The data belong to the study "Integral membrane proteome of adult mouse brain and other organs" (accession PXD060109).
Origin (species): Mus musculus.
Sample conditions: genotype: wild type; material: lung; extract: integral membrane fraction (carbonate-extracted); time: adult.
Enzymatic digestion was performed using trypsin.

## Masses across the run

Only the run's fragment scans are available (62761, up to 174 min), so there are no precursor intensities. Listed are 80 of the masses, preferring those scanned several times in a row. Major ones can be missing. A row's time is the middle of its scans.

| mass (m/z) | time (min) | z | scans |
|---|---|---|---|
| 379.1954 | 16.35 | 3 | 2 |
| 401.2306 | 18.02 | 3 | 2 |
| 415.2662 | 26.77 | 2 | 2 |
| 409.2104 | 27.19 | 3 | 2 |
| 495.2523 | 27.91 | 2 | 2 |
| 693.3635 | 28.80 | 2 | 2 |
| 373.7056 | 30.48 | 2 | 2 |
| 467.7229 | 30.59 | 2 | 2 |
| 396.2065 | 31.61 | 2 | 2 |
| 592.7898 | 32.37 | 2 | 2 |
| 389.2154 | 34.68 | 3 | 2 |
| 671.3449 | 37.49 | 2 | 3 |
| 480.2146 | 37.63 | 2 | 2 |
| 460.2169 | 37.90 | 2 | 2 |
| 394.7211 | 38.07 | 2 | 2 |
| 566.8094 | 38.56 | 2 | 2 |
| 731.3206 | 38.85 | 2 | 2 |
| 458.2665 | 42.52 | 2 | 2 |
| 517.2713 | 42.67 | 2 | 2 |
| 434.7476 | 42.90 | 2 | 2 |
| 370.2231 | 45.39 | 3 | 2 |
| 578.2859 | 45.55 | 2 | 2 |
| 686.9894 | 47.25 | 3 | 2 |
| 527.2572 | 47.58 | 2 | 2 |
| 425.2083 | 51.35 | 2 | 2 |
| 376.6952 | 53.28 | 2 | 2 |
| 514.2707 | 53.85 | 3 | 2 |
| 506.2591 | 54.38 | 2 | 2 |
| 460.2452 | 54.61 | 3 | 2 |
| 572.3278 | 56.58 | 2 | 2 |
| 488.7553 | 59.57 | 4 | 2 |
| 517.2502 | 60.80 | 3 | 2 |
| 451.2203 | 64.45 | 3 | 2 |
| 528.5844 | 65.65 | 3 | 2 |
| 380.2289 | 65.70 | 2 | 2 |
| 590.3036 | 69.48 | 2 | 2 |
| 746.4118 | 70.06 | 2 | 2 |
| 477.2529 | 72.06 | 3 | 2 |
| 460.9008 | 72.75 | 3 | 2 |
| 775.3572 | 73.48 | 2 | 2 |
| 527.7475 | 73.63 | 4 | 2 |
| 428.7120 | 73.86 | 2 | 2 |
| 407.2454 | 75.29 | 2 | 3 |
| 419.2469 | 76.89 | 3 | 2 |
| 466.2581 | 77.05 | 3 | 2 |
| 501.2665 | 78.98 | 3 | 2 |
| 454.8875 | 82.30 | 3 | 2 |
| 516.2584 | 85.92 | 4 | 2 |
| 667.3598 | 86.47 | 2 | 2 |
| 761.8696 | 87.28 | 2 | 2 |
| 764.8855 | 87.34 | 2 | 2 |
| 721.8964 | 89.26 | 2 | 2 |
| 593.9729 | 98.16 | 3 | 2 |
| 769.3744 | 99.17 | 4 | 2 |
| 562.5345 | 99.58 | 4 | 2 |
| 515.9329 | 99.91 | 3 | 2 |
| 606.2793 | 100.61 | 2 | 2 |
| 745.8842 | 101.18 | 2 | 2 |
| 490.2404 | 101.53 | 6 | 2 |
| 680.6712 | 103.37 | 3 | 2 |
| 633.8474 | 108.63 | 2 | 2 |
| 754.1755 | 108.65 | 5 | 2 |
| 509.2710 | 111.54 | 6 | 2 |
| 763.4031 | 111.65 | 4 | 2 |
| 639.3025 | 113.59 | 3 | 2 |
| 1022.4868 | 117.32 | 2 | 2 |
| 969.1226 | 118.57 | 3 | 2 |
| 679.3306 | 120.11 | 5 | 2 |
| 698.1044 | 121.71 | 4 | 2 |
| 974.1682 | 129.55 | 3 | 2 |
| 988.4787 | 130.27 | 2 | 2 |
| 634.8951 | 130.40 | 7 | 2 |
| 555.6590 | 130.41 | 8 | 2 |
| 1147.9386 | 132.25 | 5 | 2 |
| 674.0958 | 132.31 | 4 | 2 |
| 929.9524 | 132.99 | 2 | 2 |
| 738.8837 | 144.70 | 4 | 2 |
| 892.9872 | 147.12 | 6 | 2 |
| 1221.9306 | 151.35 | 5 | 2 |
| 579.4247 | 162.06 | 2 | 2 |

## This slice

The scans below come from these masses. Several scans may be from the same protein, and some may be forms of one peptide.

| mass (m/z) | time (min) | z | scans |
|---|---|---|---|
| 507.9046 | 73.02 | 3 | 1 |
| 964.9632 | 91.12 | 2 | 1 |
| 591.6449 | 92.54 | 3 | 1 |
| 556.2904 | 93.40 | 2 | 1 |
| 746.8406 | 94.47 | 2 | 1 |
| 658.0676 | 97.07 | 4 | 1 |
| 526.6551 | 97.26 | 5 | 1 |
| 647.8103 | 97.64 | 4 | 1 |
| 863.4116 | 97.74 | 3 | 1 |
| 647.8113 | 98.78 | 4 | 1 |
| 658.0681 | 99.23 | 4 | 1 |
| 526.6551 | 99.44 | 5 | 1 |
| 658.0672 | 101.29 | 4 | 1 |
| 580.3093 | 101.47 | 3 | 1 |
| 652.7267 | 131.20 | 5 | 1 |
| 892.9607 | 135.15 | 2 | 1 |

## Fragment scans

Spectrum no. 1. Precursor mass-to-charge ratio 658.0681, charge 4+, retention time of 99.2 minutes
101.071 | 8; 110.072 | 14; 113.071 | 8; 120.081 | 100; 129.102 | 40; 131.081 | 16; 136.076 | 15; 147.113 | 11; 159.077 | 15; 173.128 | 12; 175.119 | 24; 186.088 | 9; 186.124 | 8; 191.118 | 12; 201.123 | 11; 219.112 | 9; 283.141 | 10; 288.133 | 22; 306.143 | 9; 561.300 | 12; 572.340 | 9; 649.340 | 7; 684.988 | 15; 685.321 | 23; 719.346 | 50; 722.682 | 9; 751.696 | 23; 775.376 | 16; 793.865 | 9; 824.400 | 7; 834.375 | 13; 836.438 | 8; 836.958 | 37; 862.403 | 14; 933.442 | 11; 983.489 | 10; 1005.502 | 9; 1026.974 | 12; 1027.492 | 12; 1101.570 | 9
Sequence: GTFASLSELHC[Carbamidomethyl]DKLHVDPE[Carbamidomethyl]NFR
Confidence: 0.70
From: Hemoglobin subunit beta-1 (Hbb-b1, P02088) (or a close relative), if the peptide is right
Marked peaks:
175.119  y1
719.346  y5
834.375  y6
933.442  y7
793.865  y12++
862.403  y13++
1026.974  y16++
684.988  y16+++
722.682  y17+++
751.696  y18+++
775.376  y19+++
824.400  y20+++
159.077  b2
306.143  b3
288.133  b3-H2O
131.081  a2
173.128  internal SL-CO
191.118  internal FA-CO
201.123  internal SL
219.112  internal FA
110.072  imm(H)
120.081  imm(F)
685.321  y16+++ isotope

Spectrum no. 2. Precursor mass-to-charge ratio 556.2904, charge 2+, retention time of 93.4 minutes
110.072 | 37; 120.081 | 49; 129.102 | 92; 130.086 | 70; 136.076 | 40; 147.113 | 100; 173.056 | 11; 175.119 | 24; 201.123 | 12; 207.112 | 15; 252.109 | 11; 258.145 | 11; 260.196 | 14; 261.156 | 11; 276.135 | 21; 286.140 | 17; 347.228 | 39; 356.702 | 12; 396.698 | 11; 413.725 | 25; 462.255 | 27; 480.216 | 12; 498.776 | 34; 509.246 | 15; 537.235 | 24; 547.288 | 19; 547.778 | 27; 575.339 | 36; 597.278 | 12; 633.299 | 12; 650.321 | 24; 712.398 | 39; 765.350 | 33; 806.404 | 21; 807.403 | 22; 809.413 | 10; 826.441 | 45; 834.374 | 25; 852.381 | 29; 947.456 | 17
Sequence: DGLNHLDSLK
Confidence: 0.99
From: Hemoglobin subunit beta-1 (Hbb-b1, P02088) (or a close relative)
Marked peaks:
147.113  y1
260.196  y2
347.228  y3
462.255  y4
575.339  y5
712.398  y6
356.702  y6++
826.441  y7
413.725  y7++
498.776  y9++
173.056  b2
286.140  b3
537.235  b5
650.321  b6
765.350  b7
852.381  b8
129.102  y1-H2O
130.086  y1-NH3
809.413  y7-NH3
633.299  b6-NH3
834.374  b8-H2O
947.456  b9-H2O
258.145  a3
509.246  a5
547.288  precursor-H2O++
547.778  precursor-NH3++
201.123  internal SL
252.109  internal NH
480.216  internal NHLD
110.072  imm(H)

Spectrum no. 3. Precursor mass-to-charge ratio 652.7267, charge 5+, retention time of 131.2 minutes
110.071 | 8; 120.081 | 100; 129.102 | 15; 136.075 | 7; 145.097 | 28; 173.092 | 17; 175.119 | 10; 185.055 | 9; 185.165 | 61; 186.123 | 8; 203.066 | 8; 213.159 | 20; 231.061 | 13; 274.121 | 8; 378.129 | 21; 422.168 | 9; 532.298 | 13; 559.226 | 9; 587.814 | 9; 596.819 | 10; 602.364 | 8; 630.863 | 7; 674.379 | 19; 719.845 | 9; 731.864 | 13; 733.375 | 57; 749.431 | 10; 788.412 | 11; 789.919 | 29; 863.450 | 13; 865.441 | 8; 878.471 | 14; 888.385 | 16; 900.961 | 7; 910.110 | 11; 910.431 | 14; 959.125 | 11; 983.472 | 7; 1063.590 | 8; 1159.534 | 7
Sequence: VITAFNDGLNH[Carbamidomethyl]LDSLKGTFASLSELHC[Carbamidomethyl]DK
Confidence: 0.15
Next best: VITAFNDGLNHLDSLK[Carbamidomethyl]GTFASLSELHC[Carbamidomethyl]DK - 0.10
From: Hemoglobin subunit beta-1 (Hbb-b1, P02088) (or a close relative), if the peptide is right
Marked peaks, assuming the first:
422.168  y3
559.226  y4
888.385  y7
1159.534  y10
910.110  y24+++
959.125  y25+++
213.159  b2
863.450  b24+++
129.102  y1-H2O
983.472  y8-H2O
185.165  a2
145.097  internal TA-CO
173.092  internal TA
185.055  internal DS-H2O
186.123  internal KG
203.066  internal DS
110.071  imm(H)
120.081  imm(F)

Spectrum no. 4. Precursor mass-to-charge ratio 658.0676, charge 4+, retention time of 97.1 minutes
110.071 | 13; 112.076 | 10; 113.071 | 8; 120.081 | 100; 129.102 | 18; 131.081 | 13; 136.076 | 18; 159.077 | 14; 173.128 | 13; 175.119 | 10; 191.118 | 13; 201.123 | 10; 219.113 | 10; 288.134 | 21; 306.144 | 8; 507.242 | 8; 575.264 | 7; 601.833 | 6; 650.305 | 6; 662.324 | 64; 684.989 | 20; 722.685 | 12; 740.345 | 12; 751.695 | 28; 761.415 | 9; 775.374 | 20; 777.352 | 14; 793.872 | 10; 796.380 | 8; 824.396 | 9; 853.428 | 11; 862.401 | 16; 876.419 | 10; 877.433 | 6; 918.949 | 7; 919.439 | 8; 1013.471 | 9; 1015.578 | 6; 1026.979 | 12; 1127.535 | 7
Sequence: GTFASLSELHC[Carbamidomethyl]DK[Carbamidomethyl]LHVDPENFR
Confidence: 0.50
Next best: GTFASLSELHC[Carbamidomethyl]D[Carbamidomethyl]KLHVDPENFR - 0.15
From: Hemoglobin subunit beta-1 (Hbb-b1, P02088) (or a close relative), if the peptide is right
Marked peaks, assuming the first:
175.119  y1
662.324  y5
777.352  y6
876.419  y7
1013.471  y8
507.242  y8++
793.872  y12++
862.401  y13++
575.264  y13+++
918.949  y14++
1026.979  y16++
684.989  y16+++
722.685  y17+++
751.695  y18+++
775.374  y19+++
824.396  y20+++
159.077  b2
306.144  b3
288.134  b3-H2O
131.081  a2
173.128  internal SL-CO
191.118  internal FA-CO
201.123  internal SL
219.113  internal FA
110.071  imm(H)
120.081  imm(F)

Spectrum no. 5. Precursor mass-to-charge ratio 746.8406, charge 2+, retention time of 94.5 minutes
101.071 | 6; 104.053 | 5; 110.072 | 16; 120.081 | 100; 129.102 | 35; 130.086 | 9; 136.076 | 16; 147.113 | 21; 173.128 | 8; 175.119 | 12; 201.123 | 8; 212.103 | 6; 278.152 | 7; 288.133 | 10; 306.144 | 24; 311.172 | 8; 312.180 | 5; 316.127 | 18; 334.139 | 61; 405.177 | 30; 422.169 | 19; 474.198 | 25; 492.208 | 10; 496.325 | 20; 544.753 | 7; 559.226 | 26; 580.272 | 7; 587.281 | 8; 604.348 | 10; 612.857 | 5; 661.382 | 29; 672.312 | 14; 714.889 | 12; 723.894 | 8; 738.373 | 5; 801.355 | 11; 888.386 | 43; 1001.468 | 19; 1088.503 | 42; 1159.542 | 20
Sequence: [Formyl]-GTFASLSELHC[Carbamidomethyl]DK
Confidence: 0.85
From: Hemoglobin subunit beta-1 (Hbb-b1, P02088) (or a close relative)
Marked peaks:
147.113  y1
422.169  y3
559.226  y4
672.312  y5
801.355  y6
888.386  y7
1001.468  y8
1088.503  y9
544.753  y9++
1159.542  y10
580.272  y10++
334.139  b3
405.177  b4
492.208  b5
129.102  y1-H2O
130.086  y1-NH3
316.127  b3-H2O
474.198  b5-H2O
587.281  b6-H2O
306.144  a3
173.128  internal SL-CO
201.123  internal SL
110.072  imm(H)
120.081  imm(F)

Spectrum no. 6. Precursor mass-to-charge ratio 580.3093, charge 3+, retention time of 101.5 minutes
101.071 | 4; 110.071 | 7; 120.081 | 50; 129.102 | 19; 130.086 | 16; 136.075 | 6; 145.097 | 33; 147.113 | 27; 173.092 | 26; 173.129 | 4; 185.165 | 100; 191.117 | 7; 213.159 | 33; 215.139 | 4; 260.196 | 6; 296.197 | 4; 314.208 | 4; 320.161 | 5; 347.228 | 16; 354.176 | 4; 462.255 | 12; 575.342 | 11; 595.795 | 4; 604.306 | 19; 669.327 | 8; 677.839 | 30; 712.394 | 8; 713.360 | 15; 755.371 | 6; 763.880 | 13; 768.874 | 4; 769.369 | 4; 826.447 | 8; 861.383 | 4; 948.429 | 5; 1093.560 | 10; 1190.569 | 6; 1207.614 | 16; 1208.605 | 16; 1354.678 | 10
Relative to scan 2, this peptide measures about 627.34 Da heavier. Shared peaks include scan 2's y1, y2, y3, y4, y5, y6 and y7.
Sequence: VITAFND[Dehydrated]GLNHLDSLK
Confidence: 0.85
From: Hemoglobin subunit beta-1 (Hbb-b1, P02088) (or a close relative)
Marked peaks:
147.113  y1
260.196  y2
347.228  y3
462.255  y4
575.342  y5
712.394  y6
826.447  y7
1093.560  y10
1207.614  y11
604.306  y11++
1354.678  y12
677.839  y12++
713.360  y13++
763.880  y14++
213.159  b2
314.208  b3
129.102  y1-H2O
130.086  y1-NH3
1190.569  y11-NH3
595.795  y11-NH3++
669.327  y12-NH3++
755.371  y14-NH3++
296.197  b3-H2O
185.165  a2
145.097  internal TA-CO
173.092  internal TA
215.139  internal IT
320.161  internal TAF
110.071  imm(H)
120.081  imm(F)

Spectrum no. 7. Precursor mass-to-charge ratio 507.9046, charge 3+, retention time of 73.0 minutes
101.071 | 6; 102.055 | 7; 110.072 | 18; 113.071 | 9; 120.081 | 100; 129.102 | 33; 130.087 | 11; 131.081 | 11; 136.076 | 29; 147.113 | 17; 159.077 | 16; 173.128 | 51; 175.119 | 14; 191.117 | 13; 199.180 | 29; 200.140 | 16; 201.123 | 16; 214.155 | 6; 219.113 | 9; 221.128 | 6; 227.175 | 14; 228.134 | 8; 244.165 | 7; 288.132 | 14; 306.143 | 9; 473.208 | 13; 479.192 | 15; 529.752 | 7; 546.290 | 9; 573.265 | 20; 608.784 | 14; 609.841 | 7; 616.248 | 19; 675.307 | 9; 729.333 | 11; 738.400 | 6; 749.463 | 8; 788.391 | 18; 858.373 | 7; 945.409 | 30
Sequence: GTFASLSELHC[Carbamidomethyl]D[Carbamidomethyl]K
Confidence: 0.80
Next best: GTFASLSELH[Carbamidomethyl]C[Carbamidomethyl]DK - 0.10
From: Hemoglobin subunit beta-1 (Hbb-b1, P02088) (or a close relative)
Marked peaks, assuming the first:
147.113  y1
479.192  y3
616.248  y4
729.333  y5
858.373  y6
945.409  y7
473.208  y7++
529.752  y8++
573.265  y9++
608.784  y10++
159.077  b2
306.143  b3
129.102  y1-H2O
130.087  y1-NH3
288.132  b3-H2O
131.081  a2
173.128  internal SL-CO
191.117  internal FA-CO
201.123  internal SL
219.113  internal FA
102.055  imm(E)
110.072  imm(H)
120.081  imm(F)

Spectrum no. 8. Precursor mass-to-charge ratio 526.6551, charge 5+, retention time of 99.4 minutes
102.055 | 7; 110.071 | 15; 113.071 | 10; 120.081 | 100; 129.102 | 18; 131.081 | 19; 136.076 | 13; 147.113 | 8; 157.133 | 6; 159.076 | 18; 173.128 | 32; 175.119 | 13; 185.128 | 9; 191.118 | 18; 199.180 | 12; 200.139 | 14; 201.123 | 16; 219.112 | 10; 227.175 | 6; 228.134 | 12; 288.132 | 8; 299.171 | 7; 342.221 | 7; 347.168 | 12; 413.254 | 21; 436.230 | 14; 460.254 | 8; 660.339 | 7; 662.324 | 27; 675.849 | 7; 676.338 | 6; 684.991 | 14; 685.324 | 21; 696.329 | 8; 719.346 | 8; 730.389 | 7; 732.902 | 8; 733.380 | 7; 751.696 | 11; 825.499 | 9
Sequence: GTFASLSELHC[Carbamidomethyl]DKLH[Carbamidomethyl]VDPENFR
Confidence: 0.10
Next best: GTFASLSELH[Carbamidomethyl]C[Carbamidomethyl]DKLHVDPENFR - 0.10; GTFASLSELHC[Carbamidomethyl]DK[Carbamidomethyl]LHVDPENFR - 0.05
From: Hemoglobin subunit beta-1 (Hbb-b1, P02088) (or a close relative), if the peptide is right
Marked peaks, assuming the first:
175.119  y1
436.230  y3
662.324  y5
684.991  y16+++
751.696  y18+++
159.076  b2
288.132  b3-H2O
131.081  a2
173.128  internal SL-CO
191.118  internal FA-CO
201.123  internal SL
219.112  internal FA
102.055  imm(E)
110.071  imm(H)
120.081  imm(F)
685.324  y16+++ isotope

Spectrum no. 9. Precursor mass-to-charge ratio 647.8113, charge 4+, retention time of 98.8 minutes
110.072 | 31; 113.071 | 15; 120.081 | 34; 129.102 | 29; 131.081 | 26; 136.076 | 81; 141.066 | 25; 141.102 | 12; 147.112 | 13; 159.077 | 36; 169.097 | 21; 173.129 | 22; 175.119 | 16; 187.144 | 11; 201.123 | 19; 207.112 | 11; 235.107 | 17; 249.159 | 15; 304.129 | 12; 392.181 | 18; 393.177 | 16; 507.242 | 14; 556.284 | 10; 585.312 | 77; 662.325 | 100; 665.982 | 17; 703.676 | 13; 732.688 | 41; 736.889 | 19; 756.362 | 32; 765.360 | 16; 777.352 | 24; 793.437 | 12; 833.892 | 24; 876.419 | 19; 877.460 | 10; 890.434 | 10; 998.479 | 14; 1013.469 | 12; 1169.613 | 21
Sequence: unidentified

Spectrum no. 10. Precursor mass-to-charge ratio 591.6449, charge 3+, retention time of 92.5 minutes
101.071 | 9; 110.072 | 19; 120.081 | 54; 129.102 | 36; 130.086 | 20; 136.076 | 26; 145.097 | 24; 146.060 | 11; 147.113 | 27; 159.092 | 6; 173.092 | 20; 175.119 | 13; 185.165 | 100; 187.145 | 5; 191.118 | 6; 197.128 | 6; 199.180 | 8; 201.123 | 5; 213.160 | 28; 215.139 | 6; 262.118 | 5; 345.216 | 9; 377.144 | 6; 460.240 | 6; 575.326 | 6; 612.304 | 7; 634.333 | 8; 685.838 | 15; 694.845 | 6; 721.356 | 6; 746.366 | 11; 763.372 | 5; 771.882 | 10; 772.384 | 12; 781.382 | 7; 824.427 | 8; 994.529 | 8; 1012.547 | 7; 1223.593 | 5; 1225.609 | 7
Sequence: VITAFNDGLNH[Oxidation]LDSLK
Confidence: 0.30
From: Hemoglobin subunit beta-1 (Hbb-b1, P02088) (or a close relative), if the peptide is right
Marked peaks:
147.113  y1
1012.547  y9
694.845  y12++
213.160  b2
129.102  y1-H2O
130.086  y1-NH3
824.427  y7-H2O
994.529  y9-H2O
1223.593  y11-H2O
612.304  y11-H2O++
685.838  y12-H2O++
721.356  y13-H2O++
771.882  y14-H2O++
772.384  y14-NH3++
185.165  a2
145.097  internal TA-CO
173.092  internal TA
187.145  internal IT-CO
197.128  internal IT-H2O
201.123  internal SL
215.139  internal IT
262.118  internal FN
377.144  internal FND
110.072  imm(H)
120.081  imm(F)

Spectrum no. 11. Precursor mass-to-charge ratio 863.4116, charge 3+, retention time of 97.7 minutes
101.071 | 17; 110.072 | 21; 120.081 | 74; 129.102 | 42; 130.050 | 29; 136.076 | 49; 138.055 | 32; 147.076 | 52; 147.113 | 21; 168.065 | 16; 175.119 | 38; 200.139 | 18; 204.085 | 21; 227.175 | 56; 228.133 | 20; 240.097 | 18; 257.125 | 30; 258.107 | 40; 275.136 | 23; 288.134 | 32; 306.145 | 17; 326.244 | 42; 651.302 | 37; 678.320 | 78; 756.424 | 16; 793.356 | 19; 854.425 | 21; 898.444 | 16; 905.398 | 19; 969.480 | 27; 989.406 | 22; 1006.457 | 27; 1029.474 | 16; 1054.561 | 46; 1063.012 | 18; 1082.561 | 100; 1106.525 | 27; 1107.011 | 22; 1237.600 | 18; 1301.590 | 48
Sequence: GTFASLSELHC[Carbamidomethyl]DKLHVDP[Oxidation]ENFR
Confidence: 0.35
From: Hemoglobin subunit beta-1 (Hbb-b1, P02088) (or a close relative), if the peptide is right
Marked peaks:
175.119  y1
678.320  y5
1029.474  y8
1063.012  y17++
1106.525  y18++
306.145  b3
898.444  b16++
288.134  b3-H2O
110.072  imm(H)
120.081  imm(F)

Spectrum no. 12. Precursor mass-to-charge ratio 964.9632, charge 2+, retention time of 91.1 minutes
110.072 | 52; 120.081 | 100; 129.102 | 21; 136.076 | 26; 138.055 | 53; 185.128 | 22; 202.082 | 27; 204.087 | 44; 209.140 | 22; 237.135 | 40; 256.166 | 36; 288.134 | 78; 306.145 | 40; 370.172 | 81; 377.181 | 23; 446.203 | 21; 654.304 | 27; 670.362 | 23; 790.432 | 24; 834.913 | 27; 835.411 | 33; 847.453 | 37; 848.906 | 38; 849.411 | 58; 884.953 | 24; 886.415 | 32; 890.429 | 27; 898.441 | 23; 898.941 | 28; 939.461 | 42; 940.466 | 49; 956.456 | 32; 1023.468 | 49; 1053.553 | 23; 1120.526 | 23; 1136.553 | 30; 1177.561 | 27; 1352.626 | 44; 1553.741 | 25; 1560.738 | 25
Sequence: GTFASLSELHC[Carbamidomethyl]DKLHVD
Confidence: 0.99
From: Hemoglobin subunit beta-1 (Hbb-b1, P02088) (or a close relative)
Marked peaks:
370.172  y3
886.415  y7
1023.468  y8
1136.553  y9
1352.626  y11
306.145  b3
377.181  b4
848.906  b15++
898.441  b16++
288.134  b3-H2O
446.203  b5-H2O
956.456  precursor-NH3++
209.140  internal HV-CO
237.135  internal HV
110.072  imm(H)
120.081  imm(F)
849.411  b15++ isotope
898.941  b16++ isotope

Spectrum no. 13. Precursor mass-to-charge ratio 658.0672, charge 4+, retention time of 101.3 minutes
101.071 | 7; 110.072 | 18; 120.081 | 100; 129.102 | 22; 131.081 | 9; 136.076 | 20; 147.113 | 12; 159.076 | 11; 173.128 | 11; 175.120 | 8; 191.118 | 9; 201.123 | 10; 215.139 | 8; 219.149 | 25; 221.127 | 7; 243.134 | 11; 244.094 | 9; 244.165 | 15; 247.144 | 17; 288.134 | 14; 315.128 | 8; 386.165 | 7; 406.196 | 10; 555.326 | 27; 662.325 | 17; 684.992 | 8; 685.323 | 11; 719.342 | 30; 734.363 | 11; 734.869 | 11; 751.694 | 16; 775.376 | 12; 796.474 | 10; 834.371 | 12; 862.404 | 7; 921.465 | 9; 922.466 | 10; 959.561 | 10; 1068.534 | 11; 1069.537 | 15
Sequence: GTFASLSELHC[Carbamidomethyl]DKLHVD[Carbamidomethyl]PENFR
Confidence: 0.20
Next best: GTFASLSELHC[Carbamidomethyl]DKLHVDPE[Carbamidomethyl]NFR - 0.05
From: Hemoglobin subunit beta-1 (Hbb-b1, P02088) (or a close relative), if the peptide is right
Marked peaks, assuming the first:
175.120  y1
662.325  y5
834.371  y6
862.404  y13++
684.992  y16+++
751.694  y18+++
775.376  y19+++
159.076  b2
288.134  b3-H2O
131.081  a2
110.072  imm(H)
120.081  imm(F)
685.323  y16+++ isotope

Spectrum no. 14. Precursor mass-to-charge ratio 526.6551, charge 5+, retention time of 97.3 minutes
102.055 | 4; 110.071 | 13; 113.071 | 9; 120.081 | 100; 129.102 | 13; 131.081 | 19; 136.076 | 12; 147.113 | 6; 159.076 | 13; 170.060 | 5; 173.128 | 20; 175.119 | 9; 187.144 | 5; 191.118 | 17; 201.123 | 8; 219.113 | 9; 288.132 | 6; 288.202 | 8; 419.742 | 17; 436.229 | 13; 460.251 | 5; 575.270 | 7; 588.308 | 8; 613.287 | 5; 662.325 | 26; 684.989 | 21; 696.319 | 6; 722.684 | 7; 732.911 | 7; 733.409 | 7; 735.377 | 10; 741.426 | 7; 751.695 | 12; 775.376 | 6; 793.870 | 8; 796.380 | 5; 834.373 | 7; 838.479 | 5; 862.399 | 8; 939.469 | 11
Sequence: GTFASLSELHC[Carbamidomethyl]DKLHVD[Carbamidomethyl]PENFR
Confidence: 0.70
Next best: GTFASLSELHC[Carbamidomethyl]DKLH[Carbamidomethyl]VDPENFR - 0.10; GTFASLSELHC[Carbamidomethyl]DK[Carbamidomethyl]LHVDPENFR - 0.05
From: Hemoglobin subunit beta-1 (Hbb-b1, P02088) (or a close relative)
Marked peaks, assuming the first:
175.119  y1
436.229  y3
662.325  y5
834.373  y6
793.870  y12++
862.399  y13++
575.270  y13+++
684.989  y16+++
722.684  y17+++
751.695  y18+++
775.376  y19+++
159.076  b2
288.132  b3-H2O
131.081  a2
173.128  internal SL-CO
191.118  internal FA-CO
201.123  internal SL
219.113  internal FA
102.055  imm(E)
110.071  imm(H)
120.081  imm(F)

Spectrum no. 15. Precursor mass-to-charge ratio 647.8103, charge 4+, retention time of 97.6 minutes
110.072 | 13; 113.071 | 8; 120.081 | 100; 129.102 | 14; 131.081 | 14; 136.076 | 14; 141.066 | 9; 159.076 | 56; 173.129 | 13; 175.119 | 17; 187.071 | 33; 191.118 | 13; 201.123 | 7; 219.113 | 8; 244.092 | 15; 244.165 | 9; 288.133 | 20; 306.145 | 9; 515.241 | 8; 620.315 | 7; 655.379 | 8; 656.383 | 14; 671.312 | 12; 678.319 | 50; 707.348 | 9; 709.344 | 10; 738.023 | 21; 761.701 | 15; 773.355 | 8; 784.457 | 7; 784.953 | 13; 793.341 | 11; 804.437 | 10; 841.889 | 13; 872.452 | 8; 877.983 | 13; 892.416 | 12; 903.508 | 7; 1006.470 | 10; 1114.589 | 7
Sequence: GTFASLSELHC[Carbamidomethyl]DKLHVDP[Oxidation]ENFR
Confidence: 0.70
From: Hemoglobin subunit beta-1 (Hbb-b1, P02088) (or a close relative), if the peptide is right
Marked peaks:
175.119  y1
678.319  y5
793.341  y6
892.416  y7
515.241  y8++
773.355  y12++
841.889  y13++
1006.470  y16++
671.312  y16+++
738.023  y18+++
761.701  y19+++
159.076  b2
306.145  b3
141.066  b2-H2O
288.133  b3-H2O
131.081  a2
173.129  internal SL-CO
191.118  internal FA-CO
201.123  internal SL
219.113  internal FA
244.092  internal EN
110.072  imm(H)
120.081  imm(F)

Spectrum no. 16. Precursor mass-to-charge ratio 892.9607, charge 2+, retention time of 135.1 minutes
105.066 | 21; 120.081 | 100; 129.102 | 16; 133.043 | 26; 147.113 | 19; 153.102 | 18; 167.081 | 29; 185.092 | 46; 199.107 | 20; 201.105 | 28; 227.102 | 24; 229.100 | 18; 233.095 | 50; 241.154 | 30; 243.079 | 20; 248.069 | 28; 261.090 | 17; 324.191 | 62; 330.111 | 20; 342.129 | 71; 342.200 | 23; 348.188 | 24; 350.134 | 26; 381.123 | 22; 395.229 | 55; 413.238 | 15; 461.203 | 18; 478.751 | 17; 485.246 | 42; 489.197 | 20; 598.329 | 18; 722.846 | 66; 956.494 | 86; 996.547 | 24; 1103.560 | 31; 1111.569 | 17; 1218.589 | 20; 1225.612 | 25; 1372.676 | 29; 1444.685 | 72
Sequence: [Formyl]-VITAFNDGLNHLDSLK
Confidence: 0.40
From: Hemoglobin subunit beta-1 (Hbb-b1, P02088) (or a close relative), if the peptide is right
Marked peaks:
147.113  y1
996.547  y9
1111.569  y10
1225.612  y11
1372.676  y12
241.154  b2
342.200  b3
413.238  b4
129.102  y1-H2O
324.191  b3-H2O
395.229  b4-H2O
120.081  imm(F)

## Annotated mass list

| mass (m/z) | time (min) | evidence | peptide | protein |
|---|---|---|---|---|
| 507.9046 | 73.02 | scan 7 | GTFASLSELHC[Carbamidomethyl]D[Carbamidomethyl]K (site uncertain) | Hbb-b1 (or a close relative) |
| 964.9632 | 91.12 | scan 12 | GTFASLSELHC[Carbamidomethyl]DKLHVD | Hbb-b1 (or a close relative) |
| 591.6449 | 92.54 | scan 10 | VITAFNDGLNH[Oxidation]LDSLK (only a guess) | Hbb-b1 (or a close relative), if the peptide is right |
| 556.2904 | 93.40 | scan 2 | DGLNHLDSLK | Hbb-b1 (or a close relative) |
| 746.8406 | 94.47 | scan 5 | [Formyl]-GTFASLSELHC[Carbamidomethyl]DK | Hbb-b1 (or a close relative) |
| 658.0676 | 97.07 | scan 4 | GTFASLSELHC[Carbamidomethyl]DK[Carbamidomethyl]LHVDPENFR (uncertain) | Hbb-b1 (or a close relative), if the peptide is right |
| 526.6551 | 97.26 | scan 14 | GTFASLSELHC[Carbamidomethyl]DKLHVD[Carbamidomethyl]PENFR (site uncertain) | Hbb-b1 (or a close relative) |
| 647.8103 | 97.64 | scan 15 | GTFASLSELHC[Carbamidomethyl]DKLHVDP[Oxidation]ENFR (uncertain) | Hbb-b1 (or a close relative), if the peptide is right |
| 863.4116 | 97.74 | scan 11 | GTFASLSELHC[Carbamidomethyl]DKLHVDP[Oxidation]ENFR (only a guess) | Hbb-b1 (or a close relative), if the peptide is right |
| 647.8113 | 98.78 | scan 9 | unknown | - |
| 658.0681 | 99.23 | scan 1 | GTFASLSELHC[Carbamidomethyl]DKLHVDPE[Carbamidomethyl]NFR (uncertain) | Hbb-b1 (or a close relative), if the peptide is right |
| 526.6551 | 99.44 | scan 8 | GTFASLSELHC[Carbamidomethyl]DKLH[Carbamidomethyl]VDPENFR (only a guess) | Hbb-b1 (or a close relative), if the peptide is right |
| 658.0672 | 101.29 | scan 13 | GTFASLSELHC[Carbamidomethyl]DKLHVD[Carbamidomethyl]PENFR (only a guess) | Hbb-b1 (or a close relative), if the peptide is right |
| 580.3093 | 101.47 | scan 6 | VITAFND[Dehydrated]GLNHLDSLK | Hbb-b1 (or a close relative) |
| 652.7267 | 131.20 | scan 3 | VITAFNDGLNH[Carbamidomethyl]LDSLKGTFASLSELHC[Carbamidomethyl]DK (only a guess) | Hbb-b1 (or a close relative), if the peptide is right |
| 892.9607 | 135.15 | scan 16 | [Formyl]-VITAFNDGLNHLDSLK (only a guess) | Hbb-b1 (or a close relative), if the peptide is right |

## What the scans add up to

- Scans 2, 5, 6, 7, 12 and 14: 5 peptides of Hemoglobin subunit beta-1 (Hbb-b1, P02088). These scans cover residues 68-105 of its 147 residues. 3 of the peptides could also come from a close relative. Scans 1, 3, 4, 8, 10, 11, 13, 15 and 16 may belong here too.